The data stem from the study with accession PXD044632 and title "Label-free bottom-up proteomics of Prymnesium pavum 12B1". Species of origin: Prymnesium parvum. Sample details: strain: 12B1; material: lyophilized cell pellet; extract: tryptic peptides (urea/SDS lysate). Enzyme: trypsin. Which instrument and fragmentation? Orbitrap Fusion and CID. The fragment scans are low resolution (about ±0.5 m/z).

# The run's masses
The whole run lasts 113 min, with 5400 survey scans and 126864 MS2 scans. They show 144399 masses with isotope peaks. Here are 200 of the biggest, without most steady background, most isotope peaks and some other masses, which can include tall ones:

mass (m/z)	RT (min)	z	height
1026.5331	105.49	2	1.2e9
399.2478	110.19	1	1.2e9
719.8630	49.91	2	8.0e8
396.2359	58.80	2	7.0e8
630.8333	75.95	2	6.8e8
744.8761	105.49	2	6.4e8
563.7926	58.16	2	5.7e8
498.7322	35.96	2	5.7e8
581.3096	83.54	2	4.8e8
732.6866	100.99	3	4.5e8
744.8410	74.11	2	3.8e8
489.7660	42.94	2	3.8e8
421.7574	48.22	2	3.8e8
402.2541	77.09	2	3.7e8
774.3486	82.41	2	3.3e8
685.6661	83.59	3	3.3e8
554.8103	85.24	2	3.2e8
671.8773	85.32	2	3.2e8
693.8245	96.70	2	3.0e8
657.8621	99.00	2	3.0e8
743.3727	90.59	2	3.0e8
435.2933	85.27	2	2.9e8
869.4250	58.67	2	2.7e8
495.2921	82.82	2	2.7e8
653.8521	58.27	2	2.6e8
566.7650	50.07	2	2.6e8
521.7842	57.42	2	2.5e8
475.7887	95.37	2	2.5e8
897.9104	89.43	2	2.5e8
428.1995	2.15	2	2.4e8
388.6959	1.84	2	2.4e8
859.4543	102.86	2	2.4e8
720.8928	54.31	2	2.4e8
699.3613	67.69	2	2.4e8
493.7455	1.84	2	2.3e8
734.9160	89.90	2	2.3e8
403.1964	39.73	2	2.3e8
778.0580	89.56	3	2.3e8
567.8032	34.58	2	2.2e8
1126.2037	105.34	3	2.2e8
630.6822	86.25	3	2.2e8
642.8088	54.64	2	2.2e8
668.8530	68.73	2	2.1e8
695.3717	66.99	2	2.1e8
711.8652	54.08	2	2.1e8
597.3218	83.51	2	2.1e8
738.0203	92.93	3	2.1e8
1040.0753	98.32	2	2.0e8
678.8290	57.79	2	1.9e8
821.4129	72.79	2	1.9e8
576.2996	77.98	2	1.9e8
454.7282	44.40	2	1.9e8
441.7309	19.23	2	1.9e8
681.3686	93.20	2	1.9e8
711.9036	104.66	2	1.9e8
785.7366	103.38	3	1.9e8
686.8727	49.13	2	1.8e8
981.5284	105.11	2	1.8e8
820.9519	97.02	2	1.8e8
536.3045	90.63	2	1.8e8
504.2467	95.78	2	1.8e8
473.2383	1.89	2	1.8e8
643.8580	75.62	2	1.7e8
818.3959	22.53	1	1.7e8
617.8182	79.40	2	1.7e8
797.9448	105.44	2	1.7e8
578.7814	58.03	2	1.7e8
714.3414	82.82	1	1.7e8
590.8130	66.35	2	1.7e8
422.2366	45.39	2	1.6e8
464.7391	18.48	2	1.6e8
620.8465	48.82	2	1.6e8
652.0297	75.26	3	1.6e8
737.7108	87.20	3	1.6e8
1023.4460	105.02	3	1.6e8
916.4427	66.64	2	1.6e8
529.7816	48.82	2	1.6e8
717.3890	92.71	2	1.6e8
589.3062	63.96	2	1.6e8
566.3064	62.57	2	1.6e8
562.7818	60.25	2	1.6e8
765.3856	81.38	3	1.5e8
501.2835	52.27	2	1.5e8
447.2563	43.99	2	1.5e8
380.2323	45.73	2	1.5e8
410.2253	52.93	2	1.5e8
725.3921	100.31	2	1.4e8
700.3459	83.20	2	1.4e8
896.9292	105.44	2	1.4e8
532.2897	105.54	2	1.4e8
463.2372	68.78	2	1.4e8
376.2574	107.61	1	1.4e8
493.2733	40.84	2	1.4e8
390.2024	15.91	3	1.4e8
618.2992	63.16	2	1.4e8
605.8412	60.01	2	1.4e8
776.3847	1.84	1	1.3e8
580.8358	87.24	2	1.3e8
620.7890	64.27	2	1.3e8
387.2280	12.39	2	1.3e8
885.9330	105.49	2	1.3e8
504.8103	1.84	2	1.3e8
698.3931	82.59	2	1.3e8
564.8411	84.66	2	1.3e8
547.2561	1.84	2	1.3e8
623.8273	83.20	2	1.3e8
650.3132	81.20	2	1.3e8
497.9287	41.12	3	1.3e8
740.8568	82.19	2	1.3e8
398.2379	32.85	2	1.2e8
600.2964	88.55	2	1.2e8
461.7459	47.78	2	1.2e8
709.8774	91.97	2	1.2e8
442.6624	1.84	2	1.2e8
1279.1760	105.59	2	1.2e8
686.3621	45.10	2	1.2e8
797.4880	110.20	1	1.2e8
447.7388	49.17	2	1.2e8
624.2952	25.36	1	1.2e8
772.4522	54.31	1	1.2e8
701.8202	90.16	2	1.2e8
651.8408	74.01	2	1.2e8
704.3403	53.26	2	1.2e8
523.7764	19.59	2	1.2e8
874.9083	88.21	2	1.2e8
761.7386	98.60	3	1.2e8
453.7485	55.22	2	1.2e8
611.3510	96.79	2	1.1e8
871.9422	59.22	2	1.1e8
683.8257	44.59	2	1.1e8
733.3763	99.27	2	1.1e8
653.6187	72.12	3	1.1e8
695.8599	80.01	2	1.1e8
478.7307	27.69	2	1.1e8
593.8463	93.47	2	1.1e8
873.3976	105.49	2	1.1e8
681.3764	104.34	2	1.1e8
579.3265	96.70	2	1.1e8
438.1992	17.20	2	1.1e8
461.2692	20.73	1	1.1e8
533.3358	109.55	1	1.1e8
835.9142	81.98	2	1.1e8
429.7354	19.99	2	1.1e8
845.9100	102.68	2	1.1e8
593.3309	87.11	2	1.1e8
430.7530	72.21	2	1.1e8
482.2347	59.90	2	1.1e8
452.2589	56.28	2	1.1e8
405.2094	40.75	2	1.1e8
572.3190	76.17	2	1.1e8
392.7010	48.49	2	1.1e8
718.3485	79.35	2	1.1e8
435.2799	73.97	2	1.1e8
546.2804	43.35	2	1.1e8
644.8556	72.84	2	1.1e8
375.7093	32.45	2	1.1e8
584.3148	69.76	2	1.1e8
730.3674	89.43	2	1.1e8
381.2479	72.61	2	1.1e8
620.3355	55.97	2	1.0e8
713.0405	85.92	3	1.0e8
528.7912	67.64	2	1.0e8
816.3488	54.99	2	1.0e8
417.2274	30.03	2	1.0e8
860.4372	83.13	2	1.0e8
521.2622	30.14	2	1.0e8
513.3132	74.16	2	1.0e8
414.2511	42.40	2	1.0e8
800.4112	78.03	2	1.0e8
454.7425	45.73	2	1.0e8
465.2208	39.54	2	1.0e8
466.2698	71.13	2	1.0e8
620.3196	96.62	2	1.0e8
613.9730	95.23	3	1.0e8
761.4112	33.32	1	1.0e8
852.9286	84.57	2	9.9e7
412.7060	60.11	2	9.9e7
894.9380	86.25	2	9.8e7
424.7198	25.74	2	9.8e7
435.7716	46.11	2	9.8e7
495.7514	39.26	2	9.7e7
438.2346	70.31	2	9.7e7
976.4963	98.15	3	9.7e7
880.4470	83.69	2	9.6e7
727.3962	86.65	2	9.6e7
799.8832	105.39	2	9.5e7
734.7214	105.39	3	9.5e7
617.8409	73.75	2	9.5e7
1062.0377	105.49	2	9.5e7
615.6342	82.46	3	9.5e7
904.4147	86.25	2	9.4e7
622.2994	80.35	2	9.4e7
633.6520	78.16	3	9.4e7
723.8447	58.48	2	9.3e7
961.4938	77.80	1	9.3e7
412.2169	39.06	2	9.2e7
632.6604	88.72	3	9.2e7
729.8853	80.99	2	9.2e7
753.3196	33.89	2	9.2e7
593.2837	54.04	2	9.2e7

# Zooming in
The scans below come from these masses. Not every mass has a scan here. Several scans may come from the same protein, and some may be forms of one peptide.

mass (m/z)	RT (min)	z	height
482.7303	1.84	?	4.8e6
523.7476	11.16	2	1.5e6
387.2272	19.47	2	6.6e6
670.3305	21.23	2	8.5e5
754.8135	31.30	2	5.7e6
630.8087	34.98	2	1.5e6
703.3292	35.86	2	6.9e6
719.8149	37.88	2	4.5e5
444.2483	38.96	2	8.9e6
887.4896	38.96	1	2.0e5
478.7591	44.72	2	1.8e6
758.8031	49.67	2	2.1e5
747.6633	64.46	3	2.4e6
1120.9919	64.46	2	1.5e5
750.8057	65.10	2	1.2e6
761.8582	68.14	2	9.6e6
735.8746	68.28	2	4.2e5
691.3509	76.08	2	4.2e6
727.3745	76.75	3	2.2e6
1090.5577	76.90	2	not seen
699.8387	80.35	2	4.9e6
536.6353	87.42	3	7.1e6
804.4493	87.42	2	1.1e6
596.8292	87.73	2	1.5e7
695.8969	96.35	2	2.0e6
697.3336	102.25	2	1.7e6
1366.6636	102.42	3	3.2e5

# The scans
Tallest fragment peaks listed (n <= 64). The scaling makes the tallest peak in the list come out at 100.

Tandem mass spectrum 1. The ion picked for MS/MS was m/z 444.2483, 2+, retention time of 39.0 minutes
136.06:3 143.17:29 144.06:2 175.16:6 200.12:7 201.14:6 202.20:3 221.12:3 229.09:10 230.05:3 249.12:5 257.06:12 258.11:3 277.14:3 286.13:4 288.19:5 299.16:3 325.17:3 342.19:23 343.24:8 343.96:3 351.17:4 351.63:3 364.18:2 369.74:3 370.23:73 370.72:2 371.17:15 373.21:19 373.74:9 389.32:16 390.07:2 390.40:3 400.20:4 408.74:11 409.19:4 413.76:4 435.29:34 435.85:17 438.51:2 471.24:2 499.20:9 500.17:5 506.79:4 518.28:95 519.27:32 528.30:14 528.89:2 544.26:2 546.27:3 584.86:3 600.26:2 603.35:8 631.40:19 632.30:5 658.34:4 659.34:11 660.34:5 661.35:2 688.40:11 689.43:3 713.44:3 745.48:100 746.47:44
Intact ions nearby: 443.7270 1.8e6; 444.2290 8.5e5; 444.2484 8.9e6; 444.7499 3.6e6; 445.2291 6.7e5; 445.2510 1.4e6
Proposed peptide: AAGGIETLR (0.99)
What each peak is:
mz,ion
175.16,y1
288.19,y2
389.32,y3
518.28,y4
631.40,y5
688.40,y6
745.48,y7
373.21,y7++
408.74,y8++
143.17,b2
200.12,b3
257.06,b4
370.23,b5
499.20,b6
600.26,b7
713.44,b8
342.19,a5
471.24,a6
435.29,prec-H2O++
519.27,y4 iso1
632.30,y5 iso1
689.43,y6 iso1
746.47,y7 iso1

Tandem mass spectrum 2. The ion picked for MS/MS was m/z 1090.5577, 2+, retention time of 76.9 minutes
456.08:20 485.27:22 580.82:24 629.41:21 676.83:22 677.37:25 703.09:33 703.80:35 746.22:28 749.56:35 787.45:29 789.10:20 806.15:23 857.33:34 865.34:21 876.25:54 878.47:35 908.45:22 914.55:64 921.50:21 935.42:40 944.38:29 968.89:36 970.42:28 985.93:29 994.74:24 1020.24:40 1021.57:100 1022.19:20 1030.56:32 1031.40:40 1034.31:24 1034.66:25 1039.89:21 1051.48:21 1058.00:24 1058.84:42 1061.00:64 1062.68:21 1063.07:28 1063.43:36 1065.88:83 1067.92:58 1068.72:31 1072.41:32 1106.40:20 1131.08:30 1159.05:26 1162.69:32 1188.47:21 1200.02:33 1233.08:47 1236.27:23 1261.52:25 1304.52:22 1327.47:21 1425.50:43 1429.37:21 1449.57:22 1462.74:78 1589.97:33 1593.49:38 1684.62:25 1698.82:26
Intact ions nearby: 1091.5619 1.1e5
Proposed peptide: GGGPQHLALLSQPAGSINGSYR (0.90)
What each peak is:
mz,ion
1021.57,y10
1462.74,y14
944.38,b10
1031.40,b11
1327.47,b14
1698.82,b18
878.47,b19++
629.41,b7-H2O

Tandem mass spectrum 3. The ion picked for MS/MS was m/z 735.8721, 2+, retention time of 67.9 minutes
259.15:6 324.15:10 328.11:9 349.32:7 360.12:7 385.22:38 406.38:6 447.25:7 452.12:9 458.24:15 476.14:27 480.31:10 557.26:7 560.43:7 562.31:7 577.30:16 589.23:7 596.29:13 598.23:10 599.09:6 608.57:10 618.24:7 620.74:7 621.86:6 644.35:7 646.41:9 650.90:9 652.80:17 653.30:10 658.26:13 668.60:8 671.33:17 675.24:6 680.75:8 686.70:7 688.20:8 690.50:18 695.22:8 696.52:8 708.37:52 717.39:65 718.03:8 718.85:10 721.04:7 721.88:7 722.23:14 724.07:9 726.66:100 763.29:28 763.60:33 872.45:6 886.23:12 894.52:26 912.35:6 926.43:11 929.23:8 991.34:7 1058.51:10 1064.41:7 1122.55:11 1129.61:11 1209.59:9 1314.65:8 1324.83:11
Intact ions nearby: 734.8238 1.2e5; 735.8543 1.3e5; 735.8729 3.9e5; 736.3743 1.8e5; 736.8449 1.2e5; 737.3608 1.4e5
Proposed peptide: RPLLPADMPMSDK (0.99)
What each peak is:
mz,ion
708.37,y6
1314.65,y12
763.60,b7
1122.55,b10
1209.59,b11
1324.83,b12
560.43,b5-NH3
480.31,b4 or y4
577.30,y5 or b5
894.52,b8 or y8
726.66,prec-H2O++

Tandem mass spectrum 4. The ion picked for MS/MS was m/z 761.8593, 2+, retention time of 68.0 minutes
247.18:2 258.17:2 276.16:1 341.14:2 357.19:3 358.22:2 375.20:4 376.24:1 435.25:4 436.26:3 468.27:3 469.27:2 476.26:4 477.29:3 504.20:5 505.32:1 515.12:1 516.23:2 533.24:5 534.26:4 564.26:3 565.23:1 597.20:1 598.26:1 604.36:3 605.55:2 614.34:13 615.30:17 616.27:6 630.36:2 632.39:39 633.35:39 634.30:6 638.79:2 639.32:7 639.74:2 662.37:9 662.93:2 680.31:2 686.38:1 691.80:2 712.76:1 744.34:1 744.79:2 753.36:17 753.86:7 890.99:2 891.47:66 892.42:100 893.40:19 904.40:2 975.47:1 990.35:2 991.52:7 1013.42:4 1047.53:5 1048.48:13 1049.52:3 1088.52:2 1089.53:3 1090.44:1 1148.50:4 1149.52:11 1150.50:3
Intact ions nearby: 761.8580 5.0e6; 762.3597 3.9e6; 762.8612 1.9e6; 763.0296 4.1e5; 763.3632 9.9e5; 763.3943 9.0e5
Proposed peptide: VFQTGVPDDEPYR (0.99)
What each peak is:
mz,ion
435.25,y3
564.26,y4
891.47,y7
1047.53,y9
1148.50,y10
638.79,y11++
375.20,b3
476.26,b4
533.24,b5
632.39,b6
1088.52,b10
662.37,y5-NH3
357.19,b3-H2O
614.34,b6-H2O
615.30,b6-NH3
604.36,a6
376.24,b3 iso1
565.23,y4 iso1
616.27,b6-NH3 iso1

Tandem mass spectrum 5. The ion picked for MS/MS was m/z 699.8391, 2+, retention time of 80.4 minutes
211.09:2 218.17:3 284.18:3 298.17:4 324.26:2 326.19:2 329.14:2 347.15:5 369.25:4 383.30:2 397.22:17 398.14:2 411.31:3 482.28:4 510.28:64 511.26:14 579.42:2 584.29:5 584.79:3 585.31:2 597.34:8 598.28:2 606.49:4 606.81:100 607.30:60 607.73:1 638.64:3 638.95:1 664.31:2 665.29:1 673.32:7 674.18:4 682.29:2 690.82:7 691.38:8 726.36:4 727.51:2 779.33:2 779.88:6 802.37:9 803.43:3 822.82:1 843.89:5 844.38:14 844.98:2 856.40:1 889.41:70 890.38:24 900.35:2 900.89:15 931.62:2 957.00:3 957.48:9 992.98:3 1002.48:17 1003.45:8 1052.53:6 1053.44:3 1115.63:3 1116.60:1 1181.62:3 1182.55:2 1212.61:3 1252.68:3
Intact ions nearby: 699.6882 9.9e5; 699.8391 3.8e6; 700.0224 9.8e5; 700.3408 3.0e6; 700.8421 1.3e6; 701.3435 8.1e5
Proposed peptide: ADPLISEYYEAK (0.99)
What each peak is:
mz,ion
218.17,y2
347.15,y3
673.32,y5
802.37,y6
889.41,y7
1002.48,y8
1115.63,y9
1212.61,y10
606.81,y10++
284.18,b3
397.22,b4
597.34,b6
726.36,b7
1052.53,b9
1181.62,b10
1252.68,b11
369.25,a4
482.28,a5
510.28,y4 or b5
690.82,prec-H2O++
398.14,b4 iso1
598.28,b6 iso1
674.18,y5 iso1
727.51,b7 iso1
803.43,y6 iso1
890.38,y7 iso1
1003.45,y8 iso1
1053.44,b9 iso1
1116.60,y9 iso1
1182.55,b10 iso1

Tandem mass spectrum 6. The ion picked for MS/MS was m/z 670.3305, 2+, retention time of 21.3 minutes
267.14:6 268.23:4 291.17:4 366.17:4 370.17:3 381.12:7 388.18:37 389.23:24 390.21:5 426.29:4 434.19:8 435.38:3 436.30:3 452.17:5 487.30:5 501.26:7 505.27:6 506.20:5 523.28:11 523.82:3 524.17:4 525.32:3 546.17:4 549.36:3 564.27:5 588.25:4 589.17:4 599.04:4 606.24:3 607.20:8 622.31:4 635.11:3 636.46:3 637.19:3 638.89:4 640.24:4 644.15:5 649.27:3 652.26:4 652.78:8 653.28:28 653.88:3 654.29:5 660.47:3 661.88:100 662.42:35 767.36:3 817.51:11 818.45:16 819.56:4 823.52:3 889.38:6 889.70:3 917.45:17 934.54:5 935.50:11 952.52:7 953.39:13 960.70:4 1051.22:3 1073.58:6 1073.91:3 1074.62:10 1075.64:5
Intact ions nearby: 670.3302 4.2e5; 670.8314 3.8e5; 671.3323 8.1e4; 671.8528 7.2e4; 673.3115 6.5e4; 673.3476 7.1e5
Proposed peptide: EHNAAGTASIPSGK (0.99)
What each peak is:
mz,ion
291.17,y3
388.18,y4
501.26,y5
817.51,y9
1073.58,y12
267.14,b2
381.12,b3
452.17,b4
523.28,b5
952.52,b10
434.19,b4-H2O
505.27,b5-H2O
934.54,b10-H2O
935.50,b10-NH3
653.28,a7
435.38,b4-H2O iso1

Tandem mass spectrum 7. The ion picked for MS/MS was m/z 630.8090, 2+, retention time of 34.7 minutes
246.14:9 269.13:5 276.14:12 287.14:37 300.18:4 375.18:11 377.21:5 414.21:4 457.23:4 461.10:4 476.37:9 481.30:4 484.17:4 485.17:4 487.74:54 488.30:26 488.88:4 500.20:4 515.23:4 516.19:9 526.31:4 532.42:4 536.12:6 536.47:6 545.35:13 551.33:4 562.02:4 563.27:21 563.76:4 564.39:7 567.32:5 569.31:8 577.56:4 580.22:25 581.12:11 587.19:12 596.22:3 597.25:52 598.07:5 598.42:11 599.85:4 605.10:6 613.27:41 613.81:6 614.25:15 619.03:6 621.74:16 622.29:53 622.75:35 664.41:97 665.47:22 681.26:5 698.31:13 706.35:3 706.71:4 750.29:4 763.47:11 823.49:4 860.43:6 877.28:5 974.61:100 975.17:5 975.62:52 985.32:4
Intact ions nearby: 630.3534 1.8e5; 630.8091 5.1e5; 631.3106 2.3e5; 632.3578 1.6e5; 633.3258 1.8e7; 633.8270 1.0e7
Proposed peptide: DGNPNVTSTVTR (0.99)
What each peak is:
mz,ion
276.14,y2
375.18,y3
476.37,y4
563.27,y5
664.41,y6
763.47,y7
974.61,y9
487.74,y9++
287.14,b3
597.25,b6
698.31,b7
860.43,y8-NH3
269.13,b3-H2O
481.30,b5-NH3
580.22,b6-NH3
681.26,b7-NH3
569.31,a6
622.29,prec-H2O++
622.75,prec-NH3++
581.12,b6-NH3 iso1
598.07,b6 iso1
665.47,y6 iso1

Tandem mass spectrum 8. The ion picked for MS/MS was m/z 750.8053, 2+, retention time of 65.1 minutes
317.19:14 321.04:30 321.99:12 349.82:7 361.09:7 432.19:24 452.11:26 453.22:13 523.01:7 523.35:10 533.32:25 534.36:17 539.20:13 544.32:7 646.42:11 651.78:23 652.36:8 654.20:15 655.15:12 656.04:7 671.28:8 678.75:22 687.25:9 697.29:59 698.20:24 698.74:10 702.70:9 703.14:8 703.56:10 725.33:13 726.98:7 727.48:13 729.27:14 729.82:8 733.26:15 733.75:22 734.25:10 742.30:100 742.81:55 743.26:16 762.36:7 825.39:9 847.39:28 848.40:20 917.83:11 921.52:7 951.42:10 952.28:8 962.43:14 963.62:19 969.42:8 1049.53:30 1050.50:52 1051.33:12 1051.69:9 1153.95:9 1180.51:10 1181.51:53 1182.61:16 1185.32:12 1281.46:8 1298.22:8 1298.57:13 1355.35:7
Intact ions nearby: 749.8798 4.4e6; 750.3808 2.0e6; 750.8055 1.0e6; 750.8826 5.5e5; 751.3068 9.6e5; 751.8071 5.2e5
Proposed peptide: C(cam)C(cam)MSDSNLTDLGK (0.99)
What each peak is:
mz,ion
317.19,y3
432.19,y4
533.32,y5
646.42,y6
847.39,y8
962.43,y9
1049.53,y10
1180.51,y11
671.28,y12++
321.04,b2
452.11,b3
539.20,b4
654.20,b5

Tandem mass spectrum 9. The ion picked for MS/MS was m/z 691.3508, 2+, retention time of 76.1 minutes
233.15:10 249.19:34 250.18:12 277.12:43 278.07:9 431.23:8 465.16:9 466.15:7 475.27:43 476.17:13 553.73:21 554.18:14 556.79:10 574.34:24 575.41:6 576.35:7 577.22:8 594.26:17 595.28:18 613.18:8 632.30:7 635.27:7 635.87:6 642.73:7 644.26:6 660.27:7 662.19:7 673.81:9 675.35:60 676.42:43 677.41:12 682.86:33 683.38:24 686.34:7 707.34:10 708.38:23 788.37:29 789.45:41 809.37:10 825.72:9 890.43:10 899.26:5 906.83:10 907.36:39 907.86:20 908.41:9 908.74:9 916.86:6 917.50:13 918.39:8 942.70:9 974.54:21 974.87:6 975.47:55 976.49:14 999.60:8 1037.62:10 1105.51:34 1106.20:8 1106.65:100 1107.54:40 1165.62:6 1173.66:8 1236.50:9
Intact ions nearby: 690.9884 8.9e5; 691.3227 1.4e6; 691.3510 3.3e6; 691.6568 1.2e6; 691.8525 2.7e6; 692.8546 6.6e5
Proposed peptide: LYMGEITVEQAK (0.99)
What each peak is:
mz,ion
475.27,y4
574.34,y5
675.35,y6
788.37,y7
917.50,y8
974.54,y9
1105.51,y10
635.27,y11++
277.12,b2
465.16,b4
594.26,b5
707.34,b6
907.36,b8
576.35,b5-H2O
577.22,b5-NH3
249.19,a2
476.17,y4 iso1
575.41,y5 iso1
918.39,y8 iso1

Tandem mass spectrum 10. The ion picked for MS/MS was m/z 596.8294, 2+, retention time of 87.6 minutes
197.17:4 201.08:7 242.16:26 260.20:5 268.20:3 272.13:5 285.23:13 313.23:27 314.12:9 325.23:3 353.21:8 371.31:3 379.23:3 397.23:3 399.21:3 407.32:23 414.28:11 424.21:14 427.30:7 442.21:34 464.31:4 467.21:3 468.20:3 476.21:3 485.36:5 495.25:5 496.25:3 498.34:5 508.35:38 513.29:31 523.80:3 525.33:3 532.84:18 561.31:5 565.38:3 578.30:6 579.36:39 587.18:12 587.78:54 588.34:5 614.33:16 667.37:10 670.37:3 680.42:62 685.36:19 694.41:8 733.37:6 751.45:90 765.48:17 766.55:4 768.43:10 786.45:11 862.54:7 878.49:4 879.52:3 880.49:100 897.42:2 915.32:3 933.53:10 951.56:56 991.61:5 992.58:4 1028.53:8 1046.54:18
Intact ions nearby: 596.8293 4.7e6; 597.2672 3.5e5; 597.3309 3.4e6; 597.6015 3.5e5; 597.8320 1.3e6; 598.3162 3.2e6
Proposed peptide: AGLAEATATFLK (0.99)
What each peak is:
mz,ion
260.20,y2
407.32,y3
508.35,y4
579.36,y5
680.42,y6
751.45,y7
880.49,y8
951.56,y9
532.84,y10++
242.16,b3
313.23,b4
442.21,b5
513.29,b6
614.33,b7
685.36,b8
786.45,b9
933.53,b10
1046.54,b11
733.37,y7-H2O
862.54,y8-H2O
424.21,b5-H2O
495.25,b6-H2O
667.37,b8-H2O
768.43,b9-H2O
1028.53,b11-H2O
285.23,a4
414.28,a5
587.78,prec-H2O++

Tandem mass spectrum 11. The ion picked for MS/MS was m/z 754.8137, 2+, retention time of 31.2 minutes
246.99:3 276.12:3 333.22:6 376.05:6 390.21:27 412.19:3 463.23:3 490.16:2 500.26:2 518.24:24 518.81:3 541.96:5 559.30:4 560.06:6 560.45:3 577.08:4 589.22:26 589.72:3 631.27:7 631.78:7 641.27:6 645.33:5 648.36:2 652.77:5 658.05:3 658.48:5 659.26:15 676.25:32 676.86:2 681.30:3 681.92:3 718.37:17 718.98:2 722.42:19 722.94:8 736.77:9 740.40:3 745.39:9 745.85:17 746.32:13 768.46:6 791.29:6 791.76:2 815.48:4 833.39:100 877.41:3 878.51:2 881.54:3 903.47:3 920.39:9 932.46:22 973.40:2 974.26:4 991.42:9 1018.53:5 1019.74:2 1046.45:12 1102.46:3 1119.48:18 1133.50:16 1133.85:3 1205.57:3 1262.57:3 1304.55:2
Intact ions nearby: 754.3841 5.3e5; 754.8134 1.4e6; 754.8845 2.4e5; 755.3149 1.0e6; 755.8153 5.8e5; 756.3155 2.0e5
Proposed peptide: MDESNVDEAQGGTR (0.99)
What each peak is:
mz,ion
276.12,y2
333.22,y3
390.21,y4
518.24,y5
589.22,y6
718.37,y7
833.39,y8
932.46,y9
1046.45,y10
1133.50,y11
1262.57,y12
631.78,y12++
246.99,b2
376.05,b3
463.23,b4
577.08,b5
676.25,b6
791.29,b7
920.39,b8
991.42,b9
1119.48,b10
500.26,y5-H2O
659.26,b6-NH3
973.40,b9-H2O
974.26,b9-NH3
1102.46,b10-NH3
648.36,a6
745.85,prec-H2O++

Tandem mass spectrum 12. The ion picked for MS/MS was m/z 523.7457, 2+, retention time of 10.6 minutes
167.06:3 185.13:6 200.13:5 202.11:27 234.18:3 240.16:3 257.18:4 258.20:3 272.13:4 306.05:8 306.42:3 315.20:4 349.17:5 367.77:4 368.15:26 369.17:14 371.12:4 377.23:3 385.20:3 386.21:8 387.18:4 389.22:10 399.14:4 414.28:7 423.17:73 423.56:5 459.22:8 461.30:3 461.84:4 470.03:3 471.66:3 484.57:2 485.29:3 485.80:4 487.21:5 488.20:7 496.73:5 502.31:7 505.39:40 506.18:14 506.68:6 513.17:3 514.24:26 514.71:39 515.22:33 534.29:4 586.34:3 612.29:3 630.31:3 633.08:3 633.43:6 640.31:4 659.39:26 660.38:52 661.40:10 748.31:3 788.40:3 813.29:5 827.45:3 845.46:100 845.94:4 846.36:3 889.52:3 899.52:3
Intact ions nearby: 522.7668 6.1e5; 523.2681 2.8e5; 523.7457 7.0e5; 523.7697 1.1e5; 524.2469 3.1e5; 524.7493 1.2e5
Proposed peptide: SNPDVYHSK (0.99)
What each peak is:
mz,ion
234.18,y2
371.12,y3
534.29,y4
633.43,y5
845.46,y7
423.17,y7++
202.11,b2
414.28,b4
513.17,b5
813.29,b7
827.45,y7-H2O
185.13,b2-NH3
659.39,b6-NH3
386.21,a4
514.71,prec-H2O++

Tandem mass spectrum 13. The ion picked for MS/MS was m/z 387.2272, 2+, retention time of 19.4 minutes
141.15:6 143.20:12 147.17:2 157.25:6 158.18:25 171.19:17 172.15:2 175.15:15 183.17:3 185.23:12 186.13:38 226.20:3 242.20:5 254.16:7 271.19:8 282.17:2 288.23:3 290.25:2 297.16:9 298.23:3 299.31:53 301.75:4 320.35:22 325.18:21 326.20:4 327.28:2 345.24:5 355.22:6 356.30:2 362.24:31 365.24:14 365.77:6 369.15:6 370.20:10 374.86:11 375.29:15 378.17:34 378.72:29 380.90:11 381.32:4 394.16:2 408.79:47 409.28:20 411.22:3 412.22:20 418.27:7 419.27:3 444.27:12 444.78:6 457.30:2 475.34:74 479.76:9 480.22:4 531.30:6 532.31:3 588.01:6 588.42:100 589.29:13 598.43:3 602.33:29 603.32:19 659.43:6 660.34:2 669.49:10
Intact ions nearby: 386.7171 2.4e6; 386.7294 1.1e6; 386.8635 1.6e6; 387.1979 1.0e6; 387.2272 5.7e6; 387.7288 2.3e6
Proposed peptide: NALISQK (0.75) or something unlisted (0.25)
What each peak is:
mz,ion
147.17,y1
362.24,y3
475.34,y4
588.42,y5
659.43,y6
186.13,b2
299.31,b3
412.22,b4
345.24,y3-NH3
457.30,y4-H2O
282.17,b3-NH3
158.18,a2
271.19,a3
378.17,prec-H2O++
589.29,y5 iso1
660.34,y6 iso1

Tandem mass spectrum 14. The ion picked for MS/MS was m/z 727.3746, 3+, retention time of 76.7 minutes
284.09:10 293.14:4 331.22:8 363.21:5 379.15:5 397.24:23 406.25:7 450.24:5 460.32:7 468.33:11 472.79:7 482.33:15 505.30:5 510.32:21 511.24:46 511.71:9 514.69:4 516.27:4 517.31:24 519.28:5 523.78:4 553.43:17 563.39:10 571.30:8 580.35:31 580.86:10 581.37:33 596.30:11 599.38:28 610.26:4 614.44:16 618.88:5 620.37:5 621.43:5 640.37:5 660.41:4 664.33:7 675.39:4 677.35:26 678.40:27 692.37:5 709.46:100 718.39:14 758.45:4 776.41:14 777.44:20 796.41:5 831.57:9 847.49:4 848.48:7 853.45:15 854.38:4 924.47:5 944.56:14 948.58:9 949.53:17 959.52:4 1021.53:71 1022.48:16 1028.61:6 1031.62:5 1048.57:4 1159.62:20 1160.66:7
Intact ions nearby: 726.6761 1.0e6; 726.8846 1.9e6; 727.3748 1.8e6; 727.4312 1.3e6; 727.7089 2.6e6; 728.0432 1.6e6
Same neutral mass as scan 2, at another charge and at about the same time. Recurring here: scan 2's b10, b11 and y10.
Proposed peptide: GGGPQHLALLSQPAGSINGSYR (0.99)
What each peak is:
mz,ion
482.33,y4
596.30,y5
709.46,y6
796.41,y7
853.45,y8
924.47,y9
1021.53,y10
511.24,y10++
618.88,y12++
675.39,y13++
397.24,b5
718.39,b8
831.57,b9
944.56,b10
472.79,b10++
1031.62,b11
1159.62,b12
580.35,b12++
692.37,y6-NH3
758.45,y15-H2O++
379.15,b5-H2O
517.31,b6-NH3
571.30,b12-H2O++
854.38,y8 iso1
1022.48,y10 iso1
1160.66,b12 iso1

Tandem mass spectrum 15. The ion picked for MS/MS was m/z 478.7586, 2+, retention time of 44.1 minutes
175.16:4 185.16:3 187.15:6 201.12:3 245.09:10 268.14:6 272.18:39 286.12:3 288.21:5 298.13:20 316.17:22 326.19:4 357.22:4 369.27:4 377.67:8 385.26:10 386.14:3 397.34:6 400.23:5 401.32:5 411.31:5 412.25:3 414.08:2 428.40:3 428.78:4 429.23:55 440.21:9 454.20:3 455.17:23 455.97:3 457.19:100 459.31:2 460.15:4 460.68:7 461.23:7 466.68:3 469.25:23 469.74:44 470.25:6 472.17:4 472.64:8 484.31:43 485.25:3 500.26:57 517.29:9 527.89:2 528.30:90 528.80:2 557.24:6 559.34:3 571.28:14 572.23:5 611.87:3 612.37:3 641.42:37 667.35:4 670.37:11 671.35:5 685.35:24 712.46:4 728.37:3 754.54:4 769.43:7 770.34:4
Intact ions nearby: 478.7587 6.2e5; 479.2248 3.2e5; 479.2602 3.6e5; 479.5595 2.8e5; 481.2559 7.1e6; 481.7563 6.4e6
Proposed peptide: DSLLAGQPR (0.99)
What each peak is:
mz,ion
272.18,y2
400.23,y3
457.19,y4
528.30,y5
641.42,y6
377.67,y7++
316.17,b3
429.23,b4
500.26,b5
557.24,b6
685.35,b7
440.21,y4-NH3
298.13,b3-H2O
411.31,b4-H2O
667.35,b7-H2O
288.21,a3
469.74,prec-H2O++

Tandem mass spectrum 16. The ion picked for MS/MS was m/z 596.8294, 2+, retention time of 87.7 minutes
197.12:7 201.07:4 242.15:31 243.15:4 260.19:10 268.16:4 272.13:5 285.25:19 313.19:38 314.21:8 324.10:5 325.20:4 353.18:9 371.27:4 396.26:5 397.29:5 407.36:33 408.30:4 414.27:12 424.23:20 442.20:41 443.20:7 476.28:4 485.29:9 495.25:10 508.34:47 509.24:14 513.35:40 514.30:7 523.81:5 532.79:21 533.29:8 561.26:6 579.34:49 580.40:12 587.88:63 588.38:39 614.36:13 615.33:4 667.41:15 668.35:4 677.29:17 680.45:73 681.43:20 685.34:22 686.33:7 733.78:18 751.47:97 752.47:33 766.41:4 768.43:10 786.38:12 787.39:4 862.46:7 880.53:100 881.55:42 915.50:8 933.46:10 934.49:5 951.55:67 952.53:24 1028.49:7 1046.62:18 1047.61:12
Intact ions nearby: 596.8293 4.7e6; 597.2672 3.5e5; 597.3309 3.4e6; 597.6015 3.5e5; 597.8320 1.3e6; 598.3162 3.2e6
The same precursor as scan 10 and at about the same time. The peaks in common include scan 10's y3, y4, y5, y6, y7, y8, y9 and y10++.
Proposed peptide: AGLAEATATFLK (0.99)
What each peak is:
mz,ion
260.19,y2
407.36,y3
508.34,y4
579.34,y5
680.45,y6
751.47,y7
880.53,y8
951.55,y9
476.28,y9++
532.79,y10++
242.15,b3
313.19,b4
442.20,b5
513.35,b6
614.36,b7
685.34,b8
786.38,b9
933.46,b10
1046.62,b11
862.46,y8-H2O
424.23,b5-H2O
495.25,b6-H2O
667.41,b8-H2O
768.43,b9-H2O
915.50,b10-H2O
1028.49,b11-H2O
285.25,a4
414.27,a5
485.29,a6
587.88,prec-H2O++
408.30,y3 iso1
443.20,b5 iso1
509.24,y4 iso1
514.30,b6 iso1
580.40,y5 iso1
615.33,b7 iso1
668.35,b8-H2O iso1
681.43,y6 iso1
686.33,b8 iso1
752.47,y7 iso1
787.39,b9 iso1
881.55,y8 iso1
952.53,y9 iso1

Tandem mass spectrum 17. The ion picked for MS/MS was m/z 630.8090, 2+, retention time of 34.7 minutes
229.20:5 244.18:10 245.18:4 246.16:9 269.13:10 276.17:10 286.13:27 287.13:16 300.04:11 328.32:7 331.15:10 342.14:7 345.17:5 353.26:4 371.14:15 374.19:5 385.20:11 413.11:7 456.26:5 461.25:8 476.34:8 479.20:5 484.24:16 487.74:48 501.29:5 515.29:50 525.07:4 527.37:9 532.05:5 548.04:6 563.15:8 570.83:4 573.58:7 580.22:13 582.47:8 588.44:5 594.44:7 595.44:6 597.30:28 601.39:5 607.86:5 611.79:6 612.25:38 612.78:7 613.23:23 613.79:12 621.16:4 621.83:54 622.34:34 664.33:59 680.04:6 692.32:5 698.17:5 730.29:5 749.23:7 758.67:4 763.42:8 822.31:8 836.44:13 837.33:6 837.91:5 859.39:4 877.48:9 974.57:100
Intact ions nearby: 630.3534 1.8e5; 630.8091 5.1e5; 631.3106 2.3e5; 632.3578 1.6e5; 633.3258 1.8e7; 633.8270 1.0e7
Same precursor as scan 7 and at about the same time. Shared peaks include that scan's b3, b6, y2, y4, y6, y7, y9 and y9++.
Proposed peptide: DGNPNVTSTVTR (0.99)
What each peak is:
mz,ion
276.17,y2
476.34,y4
664.33,y6
763.42,y7
877.48,y8
974.57,y9
487.74,y9++
287.13,b3
597.30,b6
859.39,y8-H2O
269.13,b3-H2O
580.22,b6-NH3
621.83,prec-H2O++

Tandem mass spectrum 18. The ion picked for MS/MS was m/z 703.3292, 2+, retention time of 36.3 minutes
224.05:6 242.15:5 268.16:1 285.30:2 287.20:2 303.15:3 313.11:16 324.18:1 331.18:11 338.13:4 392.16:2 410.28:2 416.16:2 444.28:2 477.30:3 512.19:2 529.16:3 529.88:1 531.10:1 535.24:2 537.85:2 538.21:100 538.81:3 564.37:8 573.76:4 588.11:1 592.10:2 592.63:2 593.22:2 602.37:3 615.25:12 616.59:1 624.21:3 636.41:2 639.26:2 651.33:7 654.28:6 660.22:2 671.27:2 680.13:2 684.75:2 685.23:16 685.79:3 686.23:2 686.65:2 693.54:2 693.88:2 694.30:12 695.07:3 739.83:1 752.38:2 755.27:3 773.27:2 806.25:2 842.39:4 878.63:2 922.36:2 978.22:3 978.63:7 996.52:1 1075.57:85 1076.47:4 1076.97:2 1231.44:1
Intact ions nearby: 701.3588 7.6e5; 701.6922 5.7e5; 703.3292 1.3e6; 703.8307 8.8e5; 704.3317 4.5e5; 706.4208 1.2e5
Proposed peptide: ASTAPPETSPEYR (0.99)
What each peak is:
mz,ion
338.13,y2
564.37,y4
651.33,y5
978.63,y8
1075.57,y9
538.21,y9++
573.76,y10++
624.21,y11++
331.18,b4
654.28,b7
755.27,b8
842.39,b9
615.25,y11-H2O++
242.15,b3-H2O
313.11,b4-H2O
410.28,b5-H2O
303.15,a4
694.30,prec-H2O++
1076.47,y9 iso1

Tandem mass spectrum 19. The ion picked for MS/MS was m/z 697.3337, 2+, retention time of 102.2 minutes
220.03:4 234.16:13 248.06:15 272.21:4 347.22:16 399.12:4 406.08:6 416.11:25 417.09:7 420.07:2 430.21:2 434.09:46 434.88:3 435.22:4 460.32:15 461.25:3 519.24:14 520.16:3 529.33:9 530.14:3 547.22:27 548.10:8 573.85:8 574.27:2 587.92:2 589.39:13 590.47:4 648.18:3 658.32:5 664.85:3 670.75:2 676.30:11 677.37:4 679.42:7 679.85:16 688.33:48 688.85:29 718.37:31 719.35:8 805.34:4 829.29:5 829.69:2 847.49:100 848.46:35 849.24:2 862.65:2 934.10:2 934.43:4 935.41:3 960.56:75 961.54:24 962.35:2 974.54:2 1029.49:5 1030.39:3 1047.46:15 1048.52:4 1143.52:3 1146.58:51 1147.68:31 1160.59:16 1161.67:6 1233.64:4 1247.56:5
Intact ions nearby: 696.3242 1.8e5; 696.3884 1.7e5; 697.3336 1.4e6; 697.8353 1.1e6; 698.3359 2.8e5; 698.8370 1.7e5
Proposed peptide: C(cam)SWIEEELLSK (0.99)
What each peak is:
mz,ion
234.16,y2
347.22,y3
460.32,y4
589.39,y5
718.37,y6
847.49,y7
960.56,y8
1146.58,y9
573.85,y9++
1233.64,y10
248.06,b2
434.09,b3
547.22,b4
676.30,b5
805.34,b6
934.43,b7
1047.46,b8
1160.59,b9
1247.56,b10
416.11,b3-H2O
529.33,b4-H2O
658.32,b5-H2O
1029.49,b8-H2O
220.03,a2
406.08,a3
519.24,a4
688.33,prec-H2O++
461.25,y4 iso1
530.14,b4-H2O iso1
548.10,b4 iso1
590.47,y5 iso1
677.37,b5 iso1
719.35,y6 iso1
848.46,y7 iso1
935.41,b7 iso1
961.54,y8 iso1
1030.39,b8-H2O iso1
1048.52,b8 iso1
1147.68,y9 iso1
1161.67,b9 iso1

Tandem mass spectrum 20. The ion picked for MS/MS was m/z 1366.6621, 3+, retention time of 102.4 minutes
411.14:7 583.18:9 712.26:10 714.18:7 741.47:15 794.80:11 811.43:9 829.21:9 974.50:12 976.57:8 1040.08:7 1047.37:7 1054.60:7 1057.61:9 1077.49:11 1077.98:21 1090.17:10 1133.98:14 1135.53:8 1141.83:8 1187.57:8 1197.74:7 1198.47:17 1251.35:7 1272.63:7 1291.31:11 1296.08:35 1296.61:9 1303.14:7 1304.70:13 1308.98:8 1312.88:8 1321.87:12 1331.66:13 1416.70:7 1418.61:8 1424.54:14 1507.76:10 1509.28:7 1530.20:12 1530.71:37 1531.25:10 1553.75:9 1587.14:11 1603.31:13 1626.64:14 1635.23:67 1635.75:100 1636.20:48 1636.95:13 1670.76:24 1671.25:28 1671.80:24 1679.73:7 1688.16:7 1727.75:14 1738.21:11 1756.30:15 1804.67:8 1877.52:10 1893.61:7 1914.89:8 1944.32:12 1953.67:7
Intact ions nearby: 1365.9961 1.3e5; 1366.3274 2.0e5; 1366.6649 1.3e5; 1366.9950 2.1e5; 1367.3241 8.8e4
Proposed peptide: MLVENGLAPLPNDAAPVQISSWM(ox)GGDRDGN(deam)PNVTSTVTR at M+1 (0.80) or MLVENGLAPLPNDAAPVQISSWM(ox)GGDRDGNPN(deam)VTSTVTR at M+1 (0.05) or something unlisted (0.15)
What each peak is (best match):
mz,ion
974.50,y9
1077.98,y20++
1133.98,y21++
1198.47,y22++
1296.08,y24++
1424.54,y27++
1530.71,y29++
1587.14,y30++
1635.75,y31++
1671.25,y32++
1727.75,y33++
1756.30,y34++
1877.52,y36++
1135.53,b11
811.43,b8-NH3
1331.66,y25++ or b26-H2O++

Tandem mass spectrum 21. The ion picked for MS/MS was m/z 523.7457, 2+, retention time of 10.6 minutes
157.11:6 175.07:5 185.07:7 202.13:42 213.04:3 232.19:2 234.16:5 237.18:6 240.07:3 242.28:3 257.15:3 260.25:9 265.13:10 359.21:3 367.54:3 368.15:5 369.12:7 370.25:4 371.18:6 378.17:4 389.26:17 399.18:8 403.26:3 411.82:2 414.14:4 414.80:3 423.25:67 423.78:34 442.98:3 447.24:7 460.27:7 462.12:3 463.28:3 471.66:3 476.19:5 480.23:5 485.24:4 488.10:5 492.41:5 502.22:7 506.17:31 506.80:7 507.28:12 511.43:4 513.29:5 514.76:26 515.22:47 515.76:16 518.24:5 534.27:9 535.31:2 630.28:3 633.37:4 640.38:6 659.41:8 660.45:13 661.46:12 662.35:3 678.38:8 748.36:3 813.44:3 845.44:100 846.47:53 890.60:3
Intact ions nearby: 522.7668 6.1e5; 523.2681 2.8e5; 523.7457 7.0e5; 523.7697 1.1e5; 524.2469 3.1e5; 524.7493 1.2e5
Same precursor as scan 12 and at about the same time. Shared peaks include that scan's b5, b7, y2, y3, y4, y5, y7 and y7++.
Proposed peptide: SNPDVYHSK (0.99)
What each peak is:
mz,ion
234.16,y2
371.18,y3
534.27,y4
633.37,y5
748.36,y6
845.44,y7
423.25,y7++
202.13,b2
414.14,b4
513.29,b5
813.44,b7
185.07,b2-NH3
515.22,prec-H2O++
535.31,y4 iso1
846.47,y7 iso1

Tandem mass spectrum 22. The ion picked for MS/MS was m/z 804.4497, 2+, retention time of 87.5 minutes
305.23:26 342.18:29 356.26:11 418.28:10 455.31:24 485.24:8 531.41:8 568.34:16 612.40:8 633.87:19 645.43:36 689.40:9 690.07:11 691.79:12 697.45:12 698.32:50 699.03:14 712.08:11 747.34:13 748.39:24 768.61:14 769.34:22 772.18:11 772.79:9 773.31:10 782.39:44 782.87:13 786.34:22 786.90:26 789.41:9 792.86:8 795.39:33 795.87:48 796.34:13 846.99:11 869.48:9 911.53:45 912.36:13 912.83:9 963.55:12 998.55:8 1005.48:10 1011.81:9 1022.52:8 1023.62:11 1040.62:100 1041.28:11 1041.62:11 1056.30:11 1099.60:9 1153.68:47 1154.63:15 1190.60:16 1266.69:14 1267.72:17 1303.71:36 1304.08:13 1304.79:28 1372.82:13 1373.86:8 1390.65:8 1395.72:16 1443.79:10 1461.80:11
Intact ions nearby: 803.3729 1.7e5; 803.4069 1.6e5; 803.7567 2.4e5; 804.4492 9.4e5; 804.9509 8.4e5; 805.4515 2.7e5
Proposed peptide: IVELLEEHNLLSAK (0.99)
What each peak is:
mz,ion
305.23,y3
418.28,y4
531.41,y5
645.43,y6
782.39,y7
911.53,y8
1040.62,y9
1153.68,y10
1266.69,y11
633.87,y11++
1395.72,y12
698.32,y12++
342.18,b3
455.31,b4
568.34,b5
697.45,b6
963.55,b8
1190.60,b10
1303.71,b11
1390.65,b12
1461.80,b13
1022.52,y9-H2O
1372.82,b12-H2O
1443.79,b13-H2O
795.87,prec-H2O++
912.36,y8 iso1
1154.63,y10 iso1

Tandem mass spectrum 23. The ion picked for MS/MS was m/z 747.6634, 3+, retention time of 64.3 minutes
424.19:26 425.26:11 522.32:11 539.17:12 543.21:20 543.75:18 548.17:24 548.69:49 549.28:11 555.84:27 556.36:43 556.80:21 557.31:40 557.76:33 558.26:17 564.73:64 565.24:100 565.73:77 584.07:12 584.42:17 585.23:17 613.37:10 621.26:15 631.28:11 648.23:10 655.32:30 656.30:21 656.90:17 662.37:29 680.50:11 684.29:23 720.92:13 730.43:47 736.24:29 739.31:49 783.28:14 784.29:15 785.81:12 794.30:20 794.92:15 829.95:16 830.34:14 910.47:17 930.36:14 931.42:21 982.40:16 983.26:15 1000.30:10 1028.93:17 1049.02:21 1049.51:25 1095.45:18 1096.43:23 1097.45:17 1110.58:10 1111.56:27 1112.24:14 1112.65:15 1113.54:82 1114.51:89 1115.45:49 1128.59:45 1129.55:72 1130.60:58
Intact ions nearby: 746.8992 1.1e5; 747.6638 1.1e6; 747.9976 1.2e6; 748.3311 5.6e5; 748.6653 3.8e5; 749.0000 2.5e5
Proposed peptide: ADASSAHEGSSLPTFQAC(cam)YNK (0.90)
What each peak is:
mz,ion
424.19,y3
584.42,y4
655.32,y5
783.28,y6
930.36,y7
1128.59,y9
621.26,y10++
1000.30,b11
1113.54,b12
1110.58,y9-H2O
1111.56,y9-NH3
425.26,y3 iso1

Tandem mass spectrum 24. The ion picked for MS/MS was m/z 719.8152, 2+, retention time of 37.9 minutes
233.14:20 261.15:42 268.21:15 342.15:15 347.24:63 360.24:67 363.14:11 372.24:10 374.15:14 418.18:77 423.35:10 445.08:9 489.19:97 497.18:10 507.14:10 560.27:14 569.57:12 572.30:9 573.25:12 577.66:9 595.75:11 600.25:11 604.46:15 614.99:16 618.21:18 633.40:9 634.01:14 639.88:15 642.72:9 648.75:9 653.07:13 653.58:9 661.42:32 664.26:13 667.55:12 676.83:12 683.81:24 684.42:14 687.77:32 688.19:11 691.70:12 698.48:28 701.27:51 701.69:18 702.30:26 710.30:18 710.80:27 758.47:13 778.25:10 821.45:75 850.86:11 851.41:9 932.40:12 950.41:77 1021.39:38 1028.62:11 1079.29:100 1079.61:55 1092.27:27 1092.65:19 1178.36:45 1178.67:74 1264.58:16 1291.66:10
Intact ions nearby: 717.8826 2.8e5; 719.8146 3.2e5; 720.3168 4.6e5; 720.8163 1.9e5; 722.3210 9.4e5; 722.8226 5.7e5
Proposed peptide: M(ox)IVEEC(cam)TAAAGDR (0.99)
What each peak is:
mz,ion
347.24,y3
418.18,y4
560.27,y6
661.42,y7
821.45,y8
950.41,y9
1079.29,y10
1178.67,y11
1291.66,y12
261.15,b2
360.24,b3
618.21,b5
778.25,b6
1021.39,b9
1092.65,b10
1264.58,b12
342.15,b3-H2O
600.25,b5-H2O
233.14,a2
489.19,y5 or b4
932.40,b8-H2O or y9-H2O
710.80,prec-H2O++

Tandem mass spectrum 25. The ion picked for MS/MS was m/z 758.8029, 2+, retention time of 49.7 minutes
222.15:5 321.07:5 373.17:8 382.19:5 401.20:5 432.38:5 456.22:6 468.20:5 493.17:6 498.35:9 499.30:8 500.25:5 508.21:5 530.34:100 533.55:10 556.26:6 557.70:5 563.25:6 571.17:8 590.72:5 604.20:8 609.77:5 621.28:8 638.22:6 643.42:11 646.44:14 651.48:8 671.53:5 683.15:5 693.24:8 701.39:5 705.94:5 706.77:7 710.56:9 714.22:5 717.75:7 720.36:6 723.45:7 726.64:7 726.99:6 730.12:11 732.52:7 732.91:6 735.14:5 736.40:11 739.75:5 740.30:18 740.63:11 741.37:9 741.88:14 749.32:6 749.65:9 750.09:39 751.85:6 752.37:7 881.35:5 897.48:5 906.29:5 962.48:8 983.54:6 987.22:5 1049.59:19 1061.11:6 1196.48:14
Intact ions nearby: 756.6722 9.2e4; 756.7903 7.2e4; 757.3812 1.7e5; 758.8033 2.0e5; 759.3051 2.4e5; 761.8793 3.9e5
Against scan 8, this peptide measures about 16.00 Da heavier. Shared peaks include scan 8's b2, y4, y5, y6, y9 and y10. Moved by the same mass: that scan's b3 to 468.20, y11 to 1196.48.
Proposed peptide: C(cam)C(cam)M(ox)SDSNLTDLGK (0.99)
What each peak is:
mz,ion
432.38,y4
533.55,y5
646.44,y6
962.48,y9
1049.59,y10
1196.48,y11
321.07,b2
468.20,b3
750.09,prec-H2O++

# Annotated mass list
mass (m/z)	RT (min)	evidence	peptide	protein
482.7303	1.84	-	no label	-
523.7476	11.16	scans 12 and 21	SNPDVYHSK	phosphoenolpyruvate carboxylase (A0AB34IN59)
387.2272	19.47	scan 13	NALISQK (uncertain)	phosphoenolpyruvate carboxylase (A0AB34IN59), if the peptide is right
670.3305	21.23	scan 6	EHNAAGTASIPSGK	phosphoenolpyruvate carboxylase (A0AB34IN59)
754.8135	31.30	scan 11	MDESNVDEAQGGTR	phosphoenolpyruvate carboxylase (A0AB34IN59)
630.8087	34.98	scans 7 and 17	DGNPNVTSTVTR	phosphoenolpyruvate carboxylase (A0AB34IN59)
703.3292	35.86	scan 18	ASTAPPETSPEYR	phosphoenolpyruvate carboxylase (A0AB34IN59)
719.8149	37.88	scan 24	M(ox)IVEEC(cam)TAAAGDR	phosphoenolpyruvate carboxylase (A0AB34IN59)
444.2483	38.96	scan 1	AAGGIETLR	phosphoenolpyruvate carboxylase (A0AB34IN59)
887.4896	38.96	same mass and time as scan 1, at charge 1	AAGGIETLR	phosphoenolpyruvate carboxylase (A0AB34IN59)
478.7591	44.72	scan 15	DSLLAGQPR	phosphoenolpyruvate carboxylase (A0AB34IN59)
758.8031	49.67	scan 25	C(cam)C(cam)M(ox)SDSNLTDLGK	phosphoenolpyruvate carboxylase (A0AB34IN59)
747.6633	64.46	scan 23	ADASSAHEGSSLPTFQAC(cam)YNK	phosphoenolpyruvate carboxylase (A0AB34IN59)
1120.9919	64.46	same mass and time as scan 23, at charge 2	ADASSAHEGSSLPTFQAC(cam)YNK	phosphoenolpyruvate carboxylase (A0AB34IN59)
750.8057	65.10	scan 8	C(cam)C(cam)MSDSNLTDLGK	phosphoenolpyruvate carboxylase (A0AB34IN59)
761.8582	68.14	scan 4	VFQTGVPDDEPYR	phosphoenolpyruvate carboxylase (A0AB34IN59)
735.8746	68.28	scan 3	RPLLPADMPMSDK	phosphoenolpyruvate carboxylase (A0AB34IN59)
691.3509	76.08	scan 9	LYMGEITVEQAK	phosphoenolpyruvate carboxylase (A0AB34IN59)
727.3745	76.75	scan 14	GGGPQHLALLSQPAGSINGSYR	phosphoenolpyruvate carboxylase (A0AB34IN59)
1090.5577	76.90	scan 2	GGGPQHLALLSQPAGSINGSYR	phosphoenolpyruvate carboxylase (A0AB34IN59)
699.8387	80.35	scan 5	ADPLISEYYEAK	phosphoenolpyruvate carboxylase (A0AB34IN59)
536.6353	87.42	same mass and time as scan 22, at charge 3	IVELLEEHNLLSAK	phosphoenolpyruvate carboxylase (A0AB34IN59)
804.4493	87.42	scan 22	IVELLEEHNLLSAK	phosphoenolpyruvate carboxylase (A0AB34IN59)
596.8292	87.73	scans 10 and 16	AGLAEATATFLK	phosphoenolpyruvate carboxylase (A0AB34IN59)
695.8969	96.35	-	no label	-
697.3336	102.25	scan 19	C(cam)SWIEEELLSK	phosphoenolpyruvate carboxylase (A0AB34IN59)
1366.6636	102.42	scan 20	MLVENGLAPLPNDAAPVQISSWM(ox)GGDRDGN(deam)PNVTSTVTR at M+1 (uncertain)	phosphoenolpyruvate carboxylase (A0AB34IN59)

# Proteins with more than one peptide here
- Scans 1, 2, 3, 4, 5, 6, 7, 8, 9, 10, 11, 12, 14, 15, 16, 17, 18, 19, 20, 21, 22, 23, 24 and 25: 19 peptides of phosphoenolpyruvate carboxylase (AB1Y20_013305, A0AB34IN59). These scans cover residues 18-45, 111-131, 174-187, 249-287, 324-336, 356-368, 388-408, 486-509, 645-666, 764-772, 834-858, 862-873, 878-886 and 914-926 of its 947 residues. Scan 13 may belong here too.